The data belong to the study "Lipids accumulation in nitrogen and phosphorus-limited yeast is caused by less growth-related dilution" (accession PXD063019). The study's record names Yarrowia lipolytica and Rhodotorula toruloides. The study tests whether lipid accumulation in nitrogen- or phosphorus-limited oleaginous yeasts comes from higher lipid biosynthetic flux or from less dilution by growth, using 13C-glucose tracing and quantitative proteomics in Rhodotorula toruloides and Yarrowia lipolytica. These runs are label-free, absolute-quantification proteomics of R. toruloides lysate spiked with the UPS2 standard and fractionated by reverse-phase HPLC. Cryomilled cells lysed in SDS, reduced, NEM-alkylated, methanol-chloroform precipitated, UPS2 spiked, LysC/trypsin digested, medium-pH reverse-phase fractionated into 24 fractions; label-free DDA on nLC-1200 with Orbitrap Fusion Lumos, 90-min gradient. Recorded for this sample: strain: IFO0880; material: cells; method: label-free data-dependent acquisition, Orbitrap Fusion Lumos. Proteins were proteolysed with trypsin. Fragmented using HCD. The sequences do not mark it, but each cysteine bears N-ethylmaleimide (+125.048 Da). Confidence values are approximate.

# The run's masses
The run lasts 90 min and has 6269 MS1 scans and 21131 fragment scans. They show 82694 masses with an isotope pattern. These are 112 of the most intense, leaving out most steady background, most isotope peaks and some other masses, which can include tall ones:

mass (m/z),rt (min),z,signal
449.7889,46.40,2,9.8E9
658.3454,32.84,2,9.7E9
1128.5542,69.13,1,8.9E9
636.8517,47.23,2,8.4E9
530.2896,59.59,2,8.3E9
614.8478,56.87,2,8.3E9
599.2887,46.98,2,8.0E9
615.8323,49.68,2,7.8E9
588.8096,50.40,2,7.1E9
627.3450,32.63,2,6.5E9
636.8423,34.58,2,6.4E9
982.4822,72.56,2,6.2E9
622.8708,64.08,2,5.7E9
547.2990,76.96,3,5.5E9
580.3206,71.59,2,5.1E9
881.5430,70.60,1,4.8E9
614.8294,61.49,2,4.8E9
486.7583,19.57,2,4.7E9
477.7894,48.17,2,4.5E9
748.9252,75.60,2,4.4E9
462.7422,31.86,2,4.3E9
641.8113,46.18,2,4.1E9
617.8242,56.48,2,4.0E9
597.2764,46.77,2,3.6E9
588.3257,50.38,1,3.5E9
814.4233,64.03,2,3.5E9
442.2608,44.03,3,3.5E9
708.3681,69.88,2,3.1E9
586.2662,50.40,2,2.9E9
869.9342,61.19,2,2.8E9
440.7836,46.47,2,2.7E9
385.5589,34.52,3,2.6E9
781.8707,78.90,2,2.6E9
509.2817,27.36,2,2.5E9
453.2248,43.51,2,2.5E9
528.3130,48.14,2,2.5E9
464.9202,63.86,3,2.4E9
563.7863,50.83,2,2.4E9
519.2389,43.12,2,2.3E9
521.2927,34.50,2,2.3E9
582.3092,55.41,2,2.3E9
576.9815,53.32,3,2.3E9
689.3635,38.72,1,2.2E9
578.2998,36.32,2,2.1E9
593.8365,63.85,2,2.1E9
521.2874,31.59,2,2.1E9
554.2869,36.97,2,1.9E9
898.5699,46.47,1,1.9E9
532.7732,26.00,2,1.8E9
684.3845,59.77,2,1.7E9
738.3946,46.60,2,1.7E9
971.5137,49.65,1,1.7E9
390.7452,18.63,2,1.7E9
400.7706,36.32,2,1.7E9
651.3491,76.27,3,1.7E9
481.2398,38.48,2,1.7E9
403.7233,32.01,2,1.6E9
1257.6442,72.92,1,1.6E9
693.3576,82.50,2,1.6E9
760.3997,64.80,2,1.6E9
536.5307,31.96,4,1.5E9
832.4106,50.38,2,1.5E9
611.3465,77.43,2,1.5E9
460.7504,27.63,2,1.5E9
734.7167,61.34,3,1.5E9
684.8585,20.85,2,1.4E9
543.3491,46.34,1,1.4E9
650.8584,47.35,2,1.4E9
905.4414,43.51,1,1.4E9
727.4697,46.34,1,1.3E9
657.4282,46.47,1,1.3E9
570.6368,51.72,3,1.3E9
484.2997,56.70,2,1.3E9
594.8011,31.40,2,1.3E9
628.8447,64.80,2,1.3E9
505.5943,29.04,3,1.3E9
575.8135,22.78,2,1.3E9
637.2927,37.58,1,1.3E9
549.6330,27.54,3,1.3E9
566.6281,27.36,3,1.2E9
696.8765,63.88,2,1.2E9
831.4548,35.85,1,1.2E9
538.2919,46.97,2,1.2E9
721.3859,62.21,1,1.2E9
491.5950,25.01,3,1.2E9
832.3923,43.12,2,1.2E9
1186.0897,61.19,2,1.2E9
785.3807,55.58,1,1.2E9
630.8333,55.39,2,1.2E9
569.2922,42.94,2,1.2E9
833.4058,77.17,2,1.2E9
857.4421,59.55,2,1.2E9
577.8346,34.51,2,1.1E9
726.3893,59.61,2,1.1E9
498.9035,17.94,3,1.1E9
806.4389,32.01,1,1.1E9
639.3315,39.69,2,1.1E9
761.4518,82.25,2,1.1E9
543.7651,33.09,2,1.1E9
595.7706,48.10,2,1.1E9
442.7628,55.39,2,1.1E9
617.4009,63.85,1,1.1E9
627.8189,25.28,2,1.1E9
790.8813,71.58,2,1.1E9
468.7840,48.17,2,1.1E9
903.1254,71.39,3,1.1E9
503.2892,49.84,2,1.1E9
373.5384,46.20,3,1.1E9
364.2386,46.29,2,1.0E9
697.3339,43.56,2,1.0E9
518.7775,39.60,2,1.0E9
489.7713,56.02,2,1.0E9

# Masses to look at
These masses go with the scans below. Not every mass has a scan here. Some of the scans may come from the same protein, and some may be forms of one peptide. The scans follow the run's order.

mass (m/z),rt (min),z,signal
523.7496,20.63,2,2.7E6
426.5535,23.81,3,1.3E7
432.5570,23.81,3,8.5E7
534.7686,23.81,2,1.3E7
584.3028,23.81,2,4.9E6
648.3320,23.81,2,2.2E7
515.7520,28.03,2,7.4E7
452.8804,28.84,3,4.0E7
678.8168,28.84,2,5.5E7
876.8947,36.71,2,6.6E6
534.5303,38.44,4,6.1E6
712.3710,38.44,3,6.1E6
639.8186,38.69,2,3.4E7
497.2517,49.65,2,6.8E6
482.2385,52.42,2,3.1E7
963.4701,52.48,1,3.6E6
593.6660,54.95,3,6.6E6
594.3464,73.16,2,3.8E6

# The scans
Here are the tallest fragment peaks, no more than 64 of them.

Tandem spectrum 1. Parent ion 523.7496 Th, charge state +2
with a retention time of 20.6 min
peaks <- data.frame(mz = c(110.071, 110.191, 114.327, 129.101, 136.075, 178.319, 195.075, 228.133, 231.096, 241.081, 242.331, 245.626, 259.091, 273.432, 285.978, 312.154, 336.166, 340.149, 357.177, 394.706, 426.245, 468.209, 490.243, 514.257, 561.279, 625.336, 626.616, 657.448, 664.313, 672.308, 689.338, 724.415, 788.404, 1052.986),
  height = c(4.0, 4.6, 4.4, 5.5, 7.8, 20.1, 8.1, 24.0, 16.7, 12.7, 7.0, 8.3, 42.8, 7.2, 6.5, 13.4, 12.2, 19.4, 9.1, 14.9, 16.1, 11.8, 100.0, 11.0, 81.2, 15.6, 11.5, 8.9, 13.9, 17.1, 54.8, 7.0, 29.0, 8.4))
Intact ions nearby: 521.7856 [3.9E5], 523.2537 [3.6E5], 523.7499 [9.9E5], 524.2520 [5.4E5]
Interpreted peaks:
y4: 490.243
y4^2: 245.626
y5 +A: 561.279
y6 +Q: 689.338
y7 +V: 788.404
y7^2: 394.706
b2 +EE: 259.091
y4-CH4SO: 426.245
y6-CH4SO: 625.336
y6-NH3: 672.308
b2-H2O: 241.081
b3-H2O: 340.149
b4-H2O: 468.209
a2: 231.096
int(VQ): 228.133
int(EVQ): 357.177
Ranking:
1. EEVQAPM(ox)AR, 99%

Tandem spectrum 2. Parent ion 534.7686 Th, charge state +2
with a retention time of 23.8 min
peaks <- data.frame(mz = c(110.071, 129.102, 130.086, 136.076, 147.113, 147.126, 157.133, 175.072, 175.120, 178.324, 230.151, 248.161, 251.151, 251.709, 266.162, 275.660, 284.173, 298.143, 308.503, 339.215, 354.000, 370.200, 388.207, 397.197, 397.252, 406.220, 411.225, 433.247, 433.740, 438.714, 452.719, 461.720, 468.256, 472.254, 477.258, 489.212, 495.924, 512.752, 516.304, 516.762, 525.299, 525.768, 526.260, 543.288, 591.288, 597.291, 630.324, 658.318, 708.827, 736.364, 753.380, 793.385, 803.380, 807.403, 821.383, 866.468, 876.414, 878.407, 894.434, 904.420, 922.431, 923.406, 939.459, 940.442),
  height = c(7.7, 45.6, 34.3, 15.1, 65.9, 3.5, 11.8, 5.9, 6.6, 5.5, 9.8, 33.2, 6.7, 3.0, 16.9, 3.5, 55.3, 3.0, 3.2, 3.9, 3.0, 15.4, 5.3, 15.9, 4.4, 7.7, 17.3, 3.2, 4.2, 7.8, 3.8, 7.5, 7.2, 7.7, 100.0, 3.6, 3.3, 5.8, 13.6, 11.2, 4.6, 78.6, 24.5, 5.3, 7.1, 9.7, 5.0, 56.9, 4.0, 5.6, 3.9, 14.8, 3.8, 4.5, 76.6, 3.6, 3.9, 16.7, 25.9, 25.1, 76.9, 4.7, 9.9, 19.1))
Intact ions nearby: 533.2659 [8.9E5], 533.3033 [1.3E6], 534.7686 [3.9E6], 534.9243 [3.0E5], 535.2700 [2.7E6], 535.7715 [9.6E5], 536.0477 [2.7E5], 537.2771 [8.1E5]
Interpreted peaks:
y1 +K: 147.113
y2 +T: 248.161
y3 +Y: 411.225
y5 +GE: 597.291
y7 +LR: 866.468
y7^2: 433.740
y8^2 +S: 477.258
b4: 472.254
b6 +GE: 658.318
b7 +Y: 821.383
b8 +T: 922.431
b8^2: 461.720
y1-H2O: 129.102
y1-NH3: 130.086
y2-H2O: 230.151
y6-NH3: 736.364
y8-H2O^2: 468.256
b3-H2O: 298.143
b7-H2O: 803.380
b8-H2O: 904.420
b8-H2O^2: 452.719
a2: 175.072
a6: 630.324
a7: 793.385
a8: 894.434
prec-H2O^2: 525.768
prec-NH3^2: 526.260
imm. Y: 136.076
Ranking:
1. DSLRGEYTK, 99%

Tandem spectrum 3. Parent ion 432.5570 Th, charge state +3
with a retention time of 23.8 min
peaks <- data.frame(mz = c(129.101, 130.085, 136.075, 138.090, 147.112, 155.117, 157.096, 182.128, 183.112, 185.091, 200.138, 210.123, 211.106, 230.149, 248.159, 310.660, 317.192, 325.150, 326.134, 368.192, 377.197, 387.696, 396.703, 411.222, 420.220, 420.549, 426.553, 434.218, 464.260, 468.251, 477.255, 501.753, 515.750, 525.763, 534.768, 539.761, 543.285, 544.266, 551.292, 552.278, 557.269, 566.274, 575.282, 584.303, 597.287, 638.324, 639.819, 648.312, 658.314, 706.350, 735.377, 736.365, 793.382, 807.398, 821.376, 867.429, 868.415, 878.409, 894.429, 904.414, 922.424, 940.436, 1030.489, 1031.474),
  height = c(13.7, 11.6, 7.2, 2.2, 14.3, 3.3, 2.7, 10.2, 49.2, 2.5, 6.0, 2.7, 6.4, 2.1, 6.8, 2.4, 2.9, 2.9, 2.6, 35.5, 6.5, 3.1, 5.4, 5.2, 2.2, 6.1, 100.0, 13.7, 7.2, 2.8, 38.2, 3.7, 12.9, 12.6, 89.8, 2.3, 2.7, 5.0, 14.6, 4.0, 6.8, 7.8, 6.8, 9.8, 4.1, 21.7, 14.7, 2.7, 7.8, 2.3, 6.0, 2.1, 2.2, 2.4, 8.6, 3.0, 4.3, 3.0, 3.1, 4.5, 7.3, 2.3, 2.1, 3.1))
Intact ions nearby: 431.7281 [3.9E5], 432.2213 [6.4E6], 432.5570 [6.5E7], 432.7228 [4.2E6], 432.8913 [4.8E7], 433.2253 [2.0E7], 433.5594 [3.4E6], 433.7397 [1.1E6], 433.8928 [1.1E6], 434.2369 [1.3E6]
Compared with scan 2, the neutral mass is about 227.13 Da heavier. The two peak together, so the shorter may have broken off the longer in the ion source. Recurring here: that scan's y1, y2, y3, y5 and y8^2. Shifted by that mass, divided by the ion's charge: that scan's b8^2 to 575.282 (b10^2 here).
Interpreted peaks:
y1 +K: 147.112
y2 +T: 248.159
y3 +Y: 411.222
y5 +GE: 597.287
y6^2 +R: 377.197
y8^2 +SL: 477.255
y9^2 +D: 534.768
y10^2 +V: 584.303
b10^2: 575.282
y1-H2O: 129.101
y1-NH3: 130.085
y2-H2O: 230.149
y6-H2O: 735.377
y6-NH3: 736.365
y6-H2O^2: 368.192
y8-H2O^2: 468.251
y9-H2O^2: 525.763
b2-H2O: 210.123
b2-NH3: 211.106
b3-H2O: 325.150
b3-NH3: 326.134
b8-H2O: 867.429
b8-NH3: 868.415
b8-H2O^2: 434.218
b9-H2O: 1030.489
b9-NH3: 1031.474
b9-H2O^2: 515.750
b10-H2O^2: 566.274
a2: 200.138
prec-H2O^3: 426.553
imm. Y: 136.075
Ranking:
1. QVDSLRGEYTK, 99%

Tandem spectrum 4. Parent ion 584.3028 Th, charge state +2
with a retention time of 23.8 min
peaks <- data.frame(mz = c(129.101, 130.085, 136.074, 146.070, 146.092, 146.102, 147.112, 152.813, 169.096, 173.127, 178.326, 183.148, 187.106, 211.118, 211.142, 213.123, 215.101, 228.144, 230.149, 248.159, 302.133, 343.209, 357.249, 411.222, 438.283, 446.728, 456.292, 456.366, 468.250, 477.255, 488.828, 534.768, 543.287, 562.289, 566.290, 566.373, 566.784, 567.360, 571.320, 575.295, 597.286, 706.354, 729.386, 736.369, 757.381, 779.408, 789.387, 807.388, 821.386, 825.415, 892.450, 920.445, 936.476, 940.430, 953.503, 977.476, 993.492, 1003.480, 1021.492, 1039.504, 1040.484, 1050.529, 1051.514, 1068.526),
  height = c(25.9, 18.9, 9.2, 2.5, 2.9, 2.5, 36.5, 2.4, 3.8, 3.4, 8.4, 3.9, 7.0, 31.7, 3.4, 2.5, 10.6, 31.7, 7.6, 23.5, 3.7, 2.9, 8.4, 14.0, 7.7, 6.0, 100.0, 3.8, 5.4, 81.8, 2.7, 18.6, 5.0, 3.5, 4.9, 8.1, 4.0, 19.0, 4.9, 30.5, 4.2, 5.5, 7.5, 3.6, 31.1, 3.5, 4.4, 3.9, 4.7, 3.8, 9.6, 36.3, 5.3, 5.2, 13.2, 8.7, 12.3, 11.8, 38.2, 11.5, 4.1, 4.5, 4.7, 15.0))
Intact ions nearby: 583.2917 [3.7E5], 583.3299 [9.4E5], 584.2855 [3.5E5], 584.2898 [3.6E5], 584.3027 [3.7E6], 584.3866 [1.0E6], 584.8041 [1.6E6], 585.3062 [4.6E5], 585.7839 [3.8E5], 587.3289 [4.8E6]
Compared with scan 2, this peptide measures about 99.07 Da heavier. The two peak together, so the shorter may have broken off the longer in the ion source. Recurring here: that scan's y1, y2, y3, y5 and y8^2. Shifted by that mass: scan 2's b4 to 571.320 (b5 here), b6 to 757.381 (b7 here), b7 to 920.445 (b8 here), b8 to 1021.492 (b9 here).
Interpreted peaks:
y1 +K: 147.112
y2 +T: 248.159
y3 +Y: 411.222
y5 +GE: 597.286
y8 +SLR: 953.503
y8^2: 477.255
y9 +D: 1068.526
y9^2: 534.768
b2 +VD: 215.101
b3 +S: 302.133
b5 +LR: 571.320
b7 +GE: 757.381
b8 +Y: 920.445
b9 +T: 1021.492
y1-H2O: 129.101
y1-NH3: 130.085
y2-H2O: 230.149
y8-NH3: 936.476
y8-H2O^2: 468.250
b9-H2O: 1003.480
a2: 187.106
a7: 729.386
a8: 892.450
a9: 993.492
prec-H2O^2: 575.295
imm. Y: 136.074
Ranking:
1. VDSLRGEYTK, 99%

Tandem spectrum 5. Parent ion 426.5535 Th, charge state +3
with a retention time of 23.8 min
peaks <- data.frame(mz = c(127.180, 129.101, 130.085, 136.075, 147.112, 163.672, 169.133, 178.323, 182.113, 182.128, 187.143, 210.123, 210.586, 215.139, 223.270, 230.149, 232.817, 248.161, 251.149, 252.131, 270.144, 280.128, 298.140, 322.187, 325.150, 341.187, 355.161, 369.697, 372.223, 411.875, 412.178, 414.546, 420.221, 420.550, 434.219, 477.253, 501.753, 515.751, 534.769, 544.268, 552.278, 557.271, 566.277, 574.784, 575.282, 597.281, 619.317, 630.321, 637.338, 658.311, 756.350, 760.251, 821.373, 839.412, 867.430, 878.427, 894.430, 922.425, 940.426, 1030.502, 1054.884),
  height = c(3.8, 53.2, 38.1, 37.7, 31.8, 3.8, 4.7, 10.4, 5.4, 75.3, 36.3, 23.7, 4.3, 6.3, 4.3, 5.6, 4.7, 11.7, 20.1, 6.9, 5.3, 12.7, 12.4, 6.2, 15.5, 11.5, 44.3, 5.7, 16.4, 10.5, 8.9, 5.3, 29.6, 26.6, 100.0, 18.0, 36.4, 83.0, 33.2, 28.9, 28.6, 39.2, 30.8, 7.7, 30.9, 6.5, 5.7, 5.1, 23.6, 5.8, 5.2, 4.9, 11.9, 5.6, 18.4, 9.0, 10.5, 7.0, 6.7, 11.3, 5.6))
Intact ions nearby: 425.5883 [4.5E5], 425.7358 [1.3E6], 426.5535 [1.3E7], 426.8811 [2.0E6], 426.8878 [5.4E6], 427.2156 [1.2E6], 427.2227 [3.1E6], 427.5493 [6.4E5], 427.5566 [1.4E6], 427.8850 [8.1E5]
Relative to scan 3, the neutral mass is about 18.01 Da lighter. The peaks in common include that scan's y1, y2, y5 and y8^2. Shifted by that mass, divided by the ion's charge: that scan's b10^2 to 566.277.
Interpreted peaks:
y1 +K: 147.112
y2 +T: 248.161
y5 +GEY: 597.281
y8^2 +SLR: 477.253
b3 +QVD(-h2o): 325.150
b4 +S: 412.178
b6^2 +LR: 341.187
b7^2 +G: 369.697
b8 +E: 867.430
b8^2: 434.219
b9 +Y: 1030.502
b9^2: 515.751
b10^2 +T: 566.277
y1-H2O: 129.101
y1-NH3: 130.085
y2-H2O: 230.149
b2-H2O: 210.123
b10-H2O^2: 557.271
prec-H2O^3: 420.550
int(D(-h2o)SL-H2O): 280.128
int(D(-h2o)SL): 298.140
imm. Y: 136.075
Ranking:
1. QVD(-h2o)SLRGEYTK, 50%
2. anything else, 50%

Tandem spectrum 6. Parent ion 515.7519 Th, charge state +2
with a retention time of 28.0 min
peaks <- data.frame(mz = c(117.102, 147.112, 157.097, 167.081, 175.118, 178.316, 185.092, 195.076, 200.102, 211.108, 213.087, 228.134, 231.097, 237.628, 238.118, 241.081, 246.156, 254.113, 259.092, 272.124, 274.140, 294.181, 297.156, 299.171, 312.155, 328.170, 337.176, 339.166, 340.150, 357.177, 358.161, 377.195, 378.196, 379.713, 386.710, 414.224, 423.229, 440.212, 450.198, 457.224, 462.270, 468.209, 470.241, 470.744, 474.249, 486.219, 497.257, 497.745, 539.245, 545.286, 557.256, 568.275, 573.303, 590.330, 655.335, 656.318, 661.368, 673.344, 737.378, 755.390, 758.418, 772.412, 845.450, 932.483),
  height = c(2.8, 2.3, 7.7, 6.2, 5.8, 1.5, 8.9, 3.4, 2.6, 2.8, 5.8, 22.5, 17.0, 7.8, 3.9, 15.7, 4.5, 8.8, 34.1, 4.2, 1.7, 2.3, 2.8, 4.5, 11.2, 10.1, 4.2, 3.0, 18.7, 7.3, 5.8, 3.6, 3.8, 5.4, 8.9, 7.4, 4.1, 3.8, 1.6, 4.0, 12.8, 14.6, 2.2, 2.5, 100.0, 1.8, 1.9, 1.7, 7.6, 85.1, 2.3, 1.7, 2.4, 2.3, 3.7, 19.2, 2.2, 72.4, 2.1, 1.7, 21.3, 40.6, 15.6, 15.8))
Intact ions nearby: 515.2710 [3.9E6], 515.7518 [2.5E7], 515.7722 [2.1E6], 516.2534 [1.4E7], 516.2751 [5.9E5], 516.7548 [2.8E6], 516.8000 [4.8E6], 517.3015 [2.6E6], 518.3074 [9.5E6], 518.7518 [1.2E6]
Relative to scan 1, this peptide measures about 16.00 Da lighter. Recurring here: that scan's b2. Moved by the same mass, divided by the ion's charge: scan 1's y4 to 474.249, y4^2 to 237.628, y5 to 545.286, y6 to 673.344, y7 to 772.412.
Interpreted peaks:
y1 +R: 175.118
y2 +A: 246.156
y3 +M: 377.195
y4 +P: 474.249
y4^2: 237.628
y5 +A: 545.286
y6 +Q: 673.344
y6^2: 337.176
y7 +V: 772.412
y7^2: 386.710
b2 +EE: 259.092
b3 +V: 358.161
b4 +Q: 486.219
b5 +A: 557.256
y4-NH3: 457.224
y6-NH3: 656.318
y7-NH3: 755.390
y7-NH3^2: 378.196
b2-H2O: 241.081
b3-H2O: 340.150
b4-H2O: 468.209
b5-H2O: 539.245
a2: 231.097
int(QA): 200.102
int(VQ): 228.134
int(QAP): 297.156
int(VQA): 299.171
int(EVQ-H2O): 339.166
int(EVQ): 357.177
Ranking:
1. EEVQAPMAR, 99%

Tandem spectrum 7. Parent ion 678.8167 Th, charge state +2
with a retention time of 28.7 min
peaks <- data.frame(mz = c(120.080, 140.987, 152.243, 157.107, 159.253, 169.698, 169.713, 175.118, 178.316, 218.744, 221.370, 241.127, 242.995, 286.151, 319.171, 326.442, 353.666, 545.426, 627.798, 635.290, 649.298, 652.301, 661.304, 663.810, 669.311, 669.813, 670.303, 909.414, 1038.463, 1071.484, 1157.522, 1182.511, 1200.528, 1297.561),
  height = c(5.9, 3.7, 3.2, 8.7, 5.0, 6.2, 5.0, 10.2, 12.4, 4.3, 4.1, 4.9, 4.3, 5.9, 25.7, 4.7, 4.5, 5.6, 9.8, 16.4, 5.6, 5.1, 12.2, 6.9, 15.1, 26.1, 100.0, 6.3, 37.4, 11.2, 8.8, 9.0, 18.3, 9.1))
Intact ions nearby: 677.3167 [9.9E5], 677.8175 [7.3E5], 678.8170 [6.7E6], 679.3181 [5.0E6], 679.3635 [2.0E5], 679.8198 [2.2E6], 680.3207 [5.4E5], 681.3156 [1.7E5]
Interpreted peaks:
y1 +R: 175.118
y3 +GS: 319.171
y6 +GFE: 652.301
y10: 1071.484
y11 +E: 1200.528
b2 +RE: 286.151
b8: 909.414
b9 +E: 1038.463
b11 +GS: 1182.511
y1-H2O: 157.107
prec-H2O^2: 669.813
prec-NH3^2: 670.303
imm. F: 120.080
Ranking:
1. RESFGQGFEGSR, 99%

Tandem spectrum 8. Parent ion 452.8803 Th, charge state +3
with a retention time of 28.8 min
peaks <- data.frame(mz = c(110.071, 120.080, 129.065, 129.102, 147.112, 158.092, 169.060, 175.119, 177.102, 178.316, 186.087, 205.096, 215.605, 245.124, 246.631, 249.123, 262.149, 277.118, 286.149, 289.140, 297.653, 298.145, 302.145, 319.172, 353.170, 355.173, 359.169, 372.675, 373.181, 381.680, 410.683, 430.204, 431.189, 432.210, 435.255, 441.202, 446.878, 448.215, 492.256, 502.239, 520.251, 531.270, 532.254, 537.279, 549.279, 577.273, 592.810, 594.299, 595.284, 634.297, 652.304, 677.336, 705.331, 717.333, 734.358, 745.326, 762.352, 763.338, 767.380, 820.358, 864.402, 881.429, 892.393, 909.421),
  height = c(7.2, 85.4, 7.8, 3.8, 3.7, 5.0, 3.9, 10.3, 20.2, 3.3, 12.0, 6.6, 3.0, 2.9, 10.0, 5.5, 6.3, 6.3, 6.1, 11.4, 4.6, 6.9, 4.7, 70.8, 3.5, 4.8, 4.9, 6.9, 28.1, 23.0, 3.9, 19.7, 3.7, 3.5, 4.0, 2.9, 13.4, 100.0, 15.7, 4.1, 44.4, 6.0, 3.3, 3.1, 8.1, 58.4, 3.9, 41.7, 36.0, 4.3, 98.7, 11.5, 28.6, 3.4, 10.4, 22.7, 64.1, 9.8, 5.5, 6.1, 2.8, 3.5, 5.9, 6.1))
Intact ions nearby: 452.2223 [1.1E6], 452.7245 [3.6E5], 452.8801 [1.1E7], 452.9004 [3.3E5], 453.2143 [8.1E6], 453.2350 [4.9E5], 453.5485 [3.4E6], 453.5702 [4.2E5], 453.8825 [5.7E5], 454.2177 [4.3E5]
Same neutral mass as scan 7, in a different charge state and at about the same time. The peaks in common include that scan's b2, b8, y1, y3 and y6.
Interpreted peaks:
y1 +R: 175.119
y2 +S: 262.149
y3 +G: 319.172
y4 +E: 448.215
y5 +F: 595.284
y5^2: 298.145
y6 +G: 652.304
b2 +RE: 286.149
b3 +S: 373.181
b4 +F: 520.251
b5 +G: 577.273
b5^2: 289.140
b6 +Q: 705.331
b6^2: 353.170
b7 +G: 762.352
b7^2: 381.680
b8 +F: 909.421
y1-NH3: 158.092
y2-NH3: 245.124
y3-NH3: 302.145
y4-H2O: 430.204
y4-NH3: 431.189
y4-H2O^2: 215.605
y6-H2O: 634.297
y7-NH3: 763.338
y8-NH3: 820.358
y8-NH3^2: 410.683
b3-H2O: 355.173
b4-H2O: 502.239
b7-NH3: 745.326
b7-H2O^2: 372.675
b8-NH3: 892.393
a4: 492.256
a5: 549.279
a6: 677.336
a7: 734.358
a8: 881.429
prec-H2O^3: 446.878
int(FG-CO): 177.102
int(GQ): 186.087
int(FG): 205.096
int(FE-CO): 249.123
int(FE): 277.118
imm. F: 120.080
Ranking:
1. RESFGQGFEGSR, 99%

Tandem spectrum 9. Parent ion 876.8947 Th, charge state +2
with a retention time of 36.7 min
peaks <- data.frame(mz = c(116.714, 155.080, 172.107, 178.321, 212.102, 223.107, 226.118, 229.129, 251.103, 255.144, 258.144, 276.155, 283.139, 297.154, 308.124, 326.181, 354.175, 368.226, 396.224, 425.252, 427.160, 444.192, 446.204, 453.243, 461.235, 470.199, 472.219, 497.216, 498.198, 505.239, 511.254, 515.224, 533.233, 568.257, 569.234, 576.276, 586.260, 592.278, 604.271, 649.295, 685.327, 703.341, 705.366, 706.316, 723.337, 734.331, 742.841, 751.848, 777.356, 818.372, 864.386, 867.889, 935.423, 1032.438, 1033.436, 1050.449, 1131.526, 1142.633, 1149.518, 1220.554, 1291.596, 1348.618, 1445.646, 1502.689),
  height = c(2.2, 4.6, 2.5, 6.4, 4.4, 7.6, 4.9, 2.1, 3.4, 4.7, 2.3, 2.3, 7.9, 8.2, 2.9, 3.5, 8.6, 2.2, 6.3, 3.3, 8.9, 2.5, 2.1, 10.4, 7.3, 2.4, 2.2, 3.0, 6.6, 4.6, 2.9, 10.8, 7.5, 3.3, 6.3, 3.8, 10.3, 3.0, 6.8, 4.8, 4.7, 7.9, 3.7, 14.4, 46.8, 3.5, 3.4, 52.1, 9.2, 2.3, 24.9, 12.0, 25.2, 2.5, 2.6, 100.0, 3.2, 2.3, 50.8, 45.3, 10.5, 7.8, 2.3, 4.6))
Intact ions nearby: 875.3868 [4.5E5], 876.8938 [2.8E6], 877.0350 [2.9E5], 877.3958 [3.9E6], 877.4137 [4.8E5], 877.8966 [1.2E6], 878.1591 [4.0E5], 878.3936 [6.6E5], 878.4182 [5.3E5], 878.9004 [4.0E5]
Interpreted peaks:
y2 +EK: 276.155
y4 +GQ: 461.235
y5 +M: 592.278
y6 +G: 649.295
y7 +G: 706.316
y8 +A: 777.356
y9 +S: 864.386
y10 +A: 935.423
y11 +N(deam): 1050.449
y12 +V: 1149.518
y13 +A: 1220.554
y14 +A: 1291.596
y15 +G: 1348.618
y16^2 +P: 723.337
y17 +G: 1502.689
y17^2: 751.848
b2 +SY: 251.103
b3 +G: 308.124
b6 +PGA: 533.233
b7 +A: 604.271
b8 +V: 703.341
b9 +N(deam): 818.372
y2-H2O: 258.144
y11-H2O: 1032.438
y17-H2O^2: 742.841
b5-H2O: 444.192
b6-H2O: 515.224
b7-H2O: 586.260
b8-H2O: 685.327
a2: 223.107
a6: 505.239
a7: 576.276
prec-H2O^2: 867.889
int(GP): 155.080
int(GPG): 212.102
int(PGA): 226.118
int(GPGA): 283.139
int(PGAA): 297.154
int(PGAAV): 396.224
int(PGAAVN(deam)): 511.254
y11-H2O+i: 1033.436
Ranking:
1. SYGPGAAVN(deam)ASAGGMGQEK, 99%

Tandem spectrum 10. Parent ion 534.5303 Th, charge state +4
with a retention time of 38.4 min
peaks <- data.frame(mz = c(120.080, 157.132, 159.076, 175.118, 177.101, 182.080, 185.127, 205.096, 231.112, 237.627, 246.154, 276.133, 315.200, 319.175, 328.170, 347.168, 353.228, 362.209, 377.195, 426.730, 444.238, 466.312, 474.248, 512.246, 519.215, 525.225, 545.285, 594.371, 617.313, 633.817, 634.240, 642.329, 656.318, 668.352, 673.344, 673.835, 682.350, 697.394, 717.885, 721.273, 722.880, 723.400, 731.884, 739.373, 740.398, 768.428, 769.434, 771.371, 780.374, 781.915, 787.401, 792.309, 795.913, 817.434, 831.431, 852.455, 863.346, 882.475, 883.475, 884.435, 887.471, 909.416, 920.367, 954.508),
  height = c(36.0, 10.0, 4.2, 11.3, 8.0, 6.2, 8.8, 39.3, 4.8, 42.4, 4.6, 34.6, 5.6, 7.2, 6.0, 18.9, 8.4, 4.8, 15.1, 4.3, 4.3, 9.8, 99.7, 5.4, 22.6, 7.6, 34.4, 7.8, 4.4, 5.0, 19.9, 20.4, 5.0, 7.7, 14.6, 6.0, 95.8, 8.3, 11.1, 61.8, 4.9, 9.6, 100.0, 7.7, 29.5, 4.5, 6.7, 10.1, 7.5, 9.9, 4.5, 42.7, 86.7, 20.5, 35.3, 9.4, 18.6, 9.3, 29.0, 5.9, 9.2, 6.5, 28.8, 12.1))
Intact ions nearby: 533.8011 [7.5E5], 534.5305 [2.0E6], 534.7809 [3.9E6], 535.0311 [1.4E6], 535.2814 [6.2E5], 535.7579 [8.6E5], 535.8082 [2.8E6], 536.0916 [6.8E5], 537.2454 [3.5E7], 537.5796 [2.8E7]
Against scan 6, the neutral mass is about 1104.60 Da heavier. Recurring here: that scan's y1, y2, y3, y4, y4^2, y5 and y6.
Interpreted peaks:
y1 +R: 175.118
y2 +A: 246.154
y3 +M: 377.195
y4 +P: 474.248
y4^2: 237.627
y5 +A: 545.285
y6 +Q: 673.344
y11^2: 642.329
y13^2 +EE: 771.371
b3 +RPV: 353.228
b4 +L: 466.312
b5 +Q: 594.371
b6^2 +E: 362.209
b7 +E: 852.455
b7^2: 426.730
b11^2: 682.350
b12^2 +V: 731.884
b13^2 +Q: 795.913
b14^2 +A: 831.431
y6-NH3: 656.318
y8-NH3: 884.435
y11-NH3^2: 633.817
b11-NH3^2: 673.835
b12-H2O^2: 722.880
b13-NH3^2: 787.401
int(EEPR): 512.246
int(PREEVQ): 739.373
Ranking:
1. RPVLQEEPREEVQAPMAR, 99%

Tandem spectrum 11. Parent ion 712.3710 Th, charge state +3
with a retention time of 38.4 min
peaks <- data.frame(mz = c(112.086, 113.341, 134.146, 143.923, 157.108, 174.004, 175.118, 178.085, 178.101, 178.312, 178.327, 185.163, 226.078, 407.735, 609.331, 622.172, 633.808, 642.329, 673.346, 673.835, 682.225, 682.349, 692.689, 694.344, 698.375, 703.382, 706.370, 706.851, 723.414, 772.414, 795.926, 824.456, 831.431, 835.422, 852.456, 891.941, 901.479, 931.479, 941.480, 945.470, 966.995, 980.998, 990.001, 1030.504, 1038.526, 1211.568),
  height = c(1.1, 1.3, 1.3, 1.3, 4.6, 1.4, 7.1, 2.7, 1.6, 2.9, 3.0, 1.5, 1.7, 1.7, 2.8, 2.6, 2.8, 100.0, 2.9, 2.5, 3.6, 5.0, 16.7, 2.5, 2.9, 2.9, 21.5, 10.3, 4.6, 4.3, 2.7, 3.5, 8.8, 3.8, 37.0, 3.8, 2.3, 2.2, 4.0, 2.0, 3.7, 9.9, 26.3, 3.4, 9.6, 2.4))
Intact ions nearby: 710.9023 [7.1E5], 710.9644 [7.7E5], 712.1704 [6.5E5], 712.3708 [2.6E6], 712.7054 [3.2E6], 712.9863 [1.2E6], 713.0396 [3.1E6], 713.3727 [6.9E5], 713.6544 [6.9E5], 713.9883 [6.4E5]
The same neutral mass as scan 10, in a different charge state and at about the same time. The peaks in common include scan 10's b7, b11^2, b13^2, b14^2, y1, y6 and y11^2.
Interpreted peaks:
y1 +R: 175.118
y6: 673.346
y7 +V: 772.414
y9 +EE: 1030.504
y11^2 +PR: 642.329
y12^2 +E: 706.851
y15^2 +LQE: 891.941
y16^2 +V: 941.480
y17^2 +P: 990.001
b6: 723.414
b7 +E: 852.456
b11^2: 682.349
b13^2 +VQ: 795.926
b14^2 +A: 831.431
b16^2 +PM: 945.470
b17^2 +A: 980.998
y1-H2O: 157.108
y11-NH3^2: 633.808
b7-NH3: 835.422
b11-NH3^2: 673.835
a7: 824.456
prec-H2O^3: 706.370
imm. R-NH3: 112.086
Ranking:
1. RPVLQEEPREEVQAPMAR, 99%

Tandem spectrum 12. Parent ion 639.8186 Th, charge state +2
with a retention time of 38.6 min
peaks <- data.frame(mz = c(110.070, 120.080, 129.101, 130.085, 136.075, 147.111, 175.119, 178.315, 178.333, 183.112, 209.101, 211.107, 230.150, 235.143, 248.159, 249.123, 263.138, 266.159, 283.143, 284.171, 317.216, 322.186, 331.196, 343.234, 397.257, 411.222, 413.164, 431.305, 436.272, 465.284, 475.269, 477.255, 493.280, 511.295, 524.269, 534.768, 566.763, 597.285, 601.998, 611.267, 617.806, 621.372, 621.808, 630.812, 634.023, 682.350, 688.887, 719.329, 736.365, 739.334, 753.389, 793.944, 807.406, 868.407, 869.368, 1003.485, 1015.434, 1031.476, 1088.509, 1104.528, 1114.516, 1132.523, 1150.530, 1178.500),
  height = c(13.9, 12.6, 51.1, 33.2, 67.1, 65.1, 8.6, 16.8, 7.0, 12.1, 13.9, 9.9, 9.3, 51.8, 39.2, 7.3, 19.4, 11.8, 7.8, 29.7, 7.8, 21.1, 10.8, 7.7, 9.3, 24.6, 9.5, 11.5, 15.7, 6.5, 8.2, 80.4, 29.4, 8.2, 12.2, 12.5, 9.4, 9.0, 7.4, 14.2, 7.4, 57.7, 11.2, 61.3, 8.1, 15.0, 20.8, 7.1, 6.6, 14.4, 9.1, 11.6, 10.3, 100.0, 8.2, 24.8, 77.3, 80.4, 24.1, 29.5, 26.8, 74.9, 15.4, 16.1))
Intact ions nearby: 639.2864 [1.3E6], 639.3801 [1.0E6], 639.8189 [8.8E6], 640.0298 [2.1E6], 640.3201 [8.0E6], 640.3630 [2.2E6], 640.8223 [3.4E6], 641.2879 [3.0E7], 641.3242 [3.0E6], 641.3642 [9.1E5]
Against scan 3, the neutral mass is about 17.03 Da lighter. The peaks in common include scan 3's y1, y2, y3, y5, y8^2 and y9^2. Shifted by that mass, divided by the ion's charge: scan 3's b10^2 to 566.763.
Interpreted peaks:
y1 +K: 147.111
y2 +T: 248.159
y3 +Y: 411.222
y5 +GE: 597.285
y6 +R: 753.389
y8^2 +SL: 477.255
y9^2 +D: 534.768
b2 +(pyro)-QV: 211.107
b4 +DS: 413.164
b6 +LR: 682.350
b8 +GE: 868.407
b9 +Y: 1031.476
b10 +T: 1132.523
b10^2: 566.763
y1-H2O: 129.101
y1-NH3: 130.085
y2-H2O: 230.150
y6-NH3: 736.365
b10-H2O: 1114.516
a2: 183.112
a9: 1003.485
a10: 1104.528
prec-H2O^2: 630.812
imm. Y: 136.075
Ranking:
1. (pyro)-QVDSLRGEYTK, 99%

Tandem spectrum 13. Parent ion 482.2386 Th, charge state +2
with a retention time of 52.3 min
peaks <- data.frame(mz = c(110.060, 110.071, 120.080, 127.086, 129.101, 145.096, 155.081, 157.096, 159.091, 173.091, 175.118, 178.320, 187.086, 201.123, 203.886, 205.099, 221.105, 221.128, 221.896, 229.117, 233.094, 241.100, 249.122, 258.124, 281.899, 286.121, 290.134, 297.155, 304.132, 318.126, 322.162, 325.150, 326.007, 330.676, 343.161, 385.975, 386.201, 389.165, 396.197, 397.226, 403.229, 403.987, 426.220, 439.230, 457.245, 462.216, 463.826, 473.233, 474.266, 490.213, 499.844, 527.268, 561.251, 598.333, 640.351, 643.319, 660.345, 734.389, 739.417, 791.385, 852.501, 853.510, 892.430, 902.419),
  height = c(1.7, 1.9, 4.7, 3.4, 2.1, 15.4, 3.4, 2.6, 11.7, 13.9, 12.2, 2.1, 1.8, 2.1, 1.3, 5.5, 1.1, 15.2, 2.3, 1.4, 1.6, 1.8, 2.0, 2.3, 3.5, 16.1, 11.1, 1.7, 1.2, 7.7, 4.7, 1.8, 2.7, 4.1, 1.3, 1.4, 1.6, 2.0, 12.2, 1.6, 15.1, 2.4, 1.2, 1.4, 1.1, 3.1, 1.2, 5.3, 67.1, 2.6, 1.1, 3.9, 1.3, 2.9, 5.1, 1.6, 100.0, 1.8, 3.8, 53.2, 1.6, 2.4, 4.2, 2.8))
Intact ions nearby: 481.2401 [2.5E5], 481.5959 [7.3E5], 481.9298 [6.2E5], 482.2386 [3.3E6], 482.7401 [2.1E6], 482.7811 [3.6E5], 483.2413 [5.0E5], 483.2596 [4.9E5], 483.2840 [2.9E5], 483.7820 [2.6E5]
Interpreted peaks:
y1 +R: 175.118
y3 +LD: 403.229
y4 +A: 474.266
y5 +W: 660.345
y5^2: 330.676
y6 +M: 791.385
y6^2: 396.197
y7 +T: 892.430
b2 +AT: 173.091
b3 +M: 304.132
b4 +W: 490.213
b5 +A: 561.251
y3-NH3: 386.201
y5-NH3: 643.319
y5-NH3^2: 322.162
b2-H2O: 155.081
b3-H2O: 286.121
a2: 145.096
a4: 462.216
prec-H2O^2: 473.233
int(LD-CO): 201.123
int(TM-CO): 205.099
int(LD): 229.117
int(TM): 233.094
int(WA): 258.124
int(MW-CO): 290.134
int(MW): 318.126
int(MWA): 389.165
imm. W: 159.091
Ranking:
1. ATMWALDR, 99%
Probably co-isolated: TFEGGVLVITHNR (3+, m/z 481.60): b2 249.122, y3 426.220, y4 527.268, y5 640.351, y6 739.417, y7 852.501

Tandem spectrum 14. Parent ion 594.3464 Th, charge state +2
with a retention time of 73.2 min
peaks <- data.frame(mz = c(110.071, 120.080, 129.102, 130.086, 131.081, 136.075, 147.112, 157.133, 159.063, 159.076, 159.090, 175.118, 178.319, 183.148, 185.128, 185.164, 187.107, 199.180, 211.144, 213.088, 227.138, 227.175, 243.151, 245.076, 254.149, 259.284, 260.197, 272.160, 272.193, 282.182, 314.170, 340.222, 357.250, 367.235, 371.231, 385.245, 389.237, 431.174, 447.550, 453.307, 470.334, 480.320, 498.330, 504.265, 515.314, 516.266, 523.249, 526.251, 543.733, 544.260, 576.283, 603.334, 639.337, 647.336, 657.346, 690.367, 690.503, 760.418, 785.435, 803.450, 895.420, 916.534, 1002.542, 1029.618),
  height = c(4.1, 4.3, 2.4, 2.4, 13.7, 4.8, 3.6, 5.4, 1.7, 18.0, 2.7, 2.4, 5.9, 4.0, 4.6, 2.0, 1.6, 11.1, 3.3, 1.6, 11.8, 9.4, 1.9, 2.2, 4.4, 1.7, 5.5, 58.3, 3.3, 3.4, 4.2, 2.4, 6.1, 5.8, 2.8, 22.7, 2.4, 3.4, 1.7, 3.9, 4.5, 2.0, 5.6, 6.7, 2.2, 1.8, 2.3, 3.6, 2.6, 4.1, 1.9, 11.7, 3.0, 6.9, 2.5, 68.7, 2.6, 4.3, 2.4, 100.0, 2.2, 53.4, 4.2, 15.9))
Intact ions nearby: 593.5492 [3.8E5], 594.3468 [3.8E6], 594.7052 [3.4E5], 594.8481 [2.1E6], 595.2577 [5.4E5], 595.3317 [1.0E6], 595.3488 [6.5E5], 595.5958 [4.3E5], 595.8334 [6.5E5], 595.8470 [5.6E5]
Interpreted peaks:
y1 +K: 147.112
y2 +L: 260.197
y3 +E: 389.237
y4 +D: 504.265
y5 +V: 603.334
y6 +S: 690.367
y7 +L: 803.450
y8 +L: 916.534
y9 +L: 1029.618
y9^2: 515.314
b2 +SA: 159.076
b3 +L: 272.160
b4 +L: 385.245
b5 +L: 498.330
y1-H2O: 129.102
y1-NH3: 130.086
y3-H2O: 371.231
y7-H2O: 785.435
b3-H2O: 254.149
b4-H2O: 367.235
b5-H2O: 480.320
a2: 131.081
a4: 357.250
a5: 470.334
int(AL-CO): 157.133
int(AL): 185.128
int(SV): 187.107
int(LL-CO): 199.180
int(LL): 227.175
int(DE): 245.076
int(SVDE): 431.174
Ranking:
1. SALLLSVDELK, 99%

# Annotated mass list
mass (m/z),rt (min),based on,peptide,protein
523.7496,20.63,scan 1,EEVQAPM(ox)AR,Uncharacterized protein (A0A0K3CUW2)
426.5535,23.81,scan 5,QVD(-h2o)SLRGEYTK (uncertain),"Uncharacterized protein (A0A0K3CUW2), if the peptide is right"
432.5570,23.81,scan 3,QVDSLRGEYTK,Uncharacterized protein (A0A0K3CUW2)
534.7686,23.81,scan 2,DSLRGEYTK,Uncharacterized protein (A0A0K3CUW2)
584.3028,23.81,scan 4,VDSLRGEYTK,Uncharacterized protein (A0A0K3CUW2)
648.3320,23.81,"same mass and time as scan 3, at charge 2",QVDSLRGEYTK,Uncharacterized protein (A0A0K3CUW2)
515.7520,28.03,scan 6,EEVQAPMAR,Uncharacterized protein (A0A0K3CUW2)
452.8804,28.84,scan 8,RESFGQGFEGSR,cAMP-dependent protein kinase regulatory subunit (A0A0K3CD72)
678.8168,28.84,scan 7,RESFGQGFEGSR,cAMP-dependent protein kinase regulatory subunit (A0A0K3CD72)
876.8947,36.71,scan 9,SYGPGAAVN(deam)ASAGGMGQEK,cAMP-dependent protein kinase regulatory subunit (A0A0K3CD72)
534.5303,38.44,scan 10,RPVLQEEPREEVQAPMAR,Uncharacterized protein (A0A0K3CUW2)
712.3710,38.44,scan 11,RPVLQEEPREEVQAPMAR,Uncharacterized protein (A0A0K3CUW2)
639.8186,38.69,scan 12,(pyro)-QVDSLRGEYTK,Uncharacterized protein (A0A0K3CUW2)
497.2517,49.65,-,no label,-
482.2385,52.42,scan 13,ATMWALDR,cAMP-dependent protein kinase regulatory subunit (A0A0K3CD72)
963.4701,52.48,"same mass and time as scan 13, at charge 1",ATMWALDR,cAMP-dependent protein kinase regulatory subunit (A0A0K3CD72)
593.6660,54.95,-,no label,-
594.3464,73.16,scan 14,SALLLSVDELK,Uncharacterized protein (A0A0K3CUW2)

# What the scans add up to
- Scans 1, 2, 3, 4, 6, 10, 11, 12 and 14: 6 peptides of Uncharacterized protein (FGENESH: predicted gene_15.223, A0A0K3CUW2). These scans cover residues 147-164, 203-213 and 245-255 of its 290 residues. Scan 5 may belong here too.
- Scans 7, 8, 9 and 13: 3 peptides of cAMP-dependent protein kinase regulatory subunit (FGENESH: predicted gene_6.472, A0A0K3CD72). These scans cover residues 353-360 and 511-541 of its 551 residues.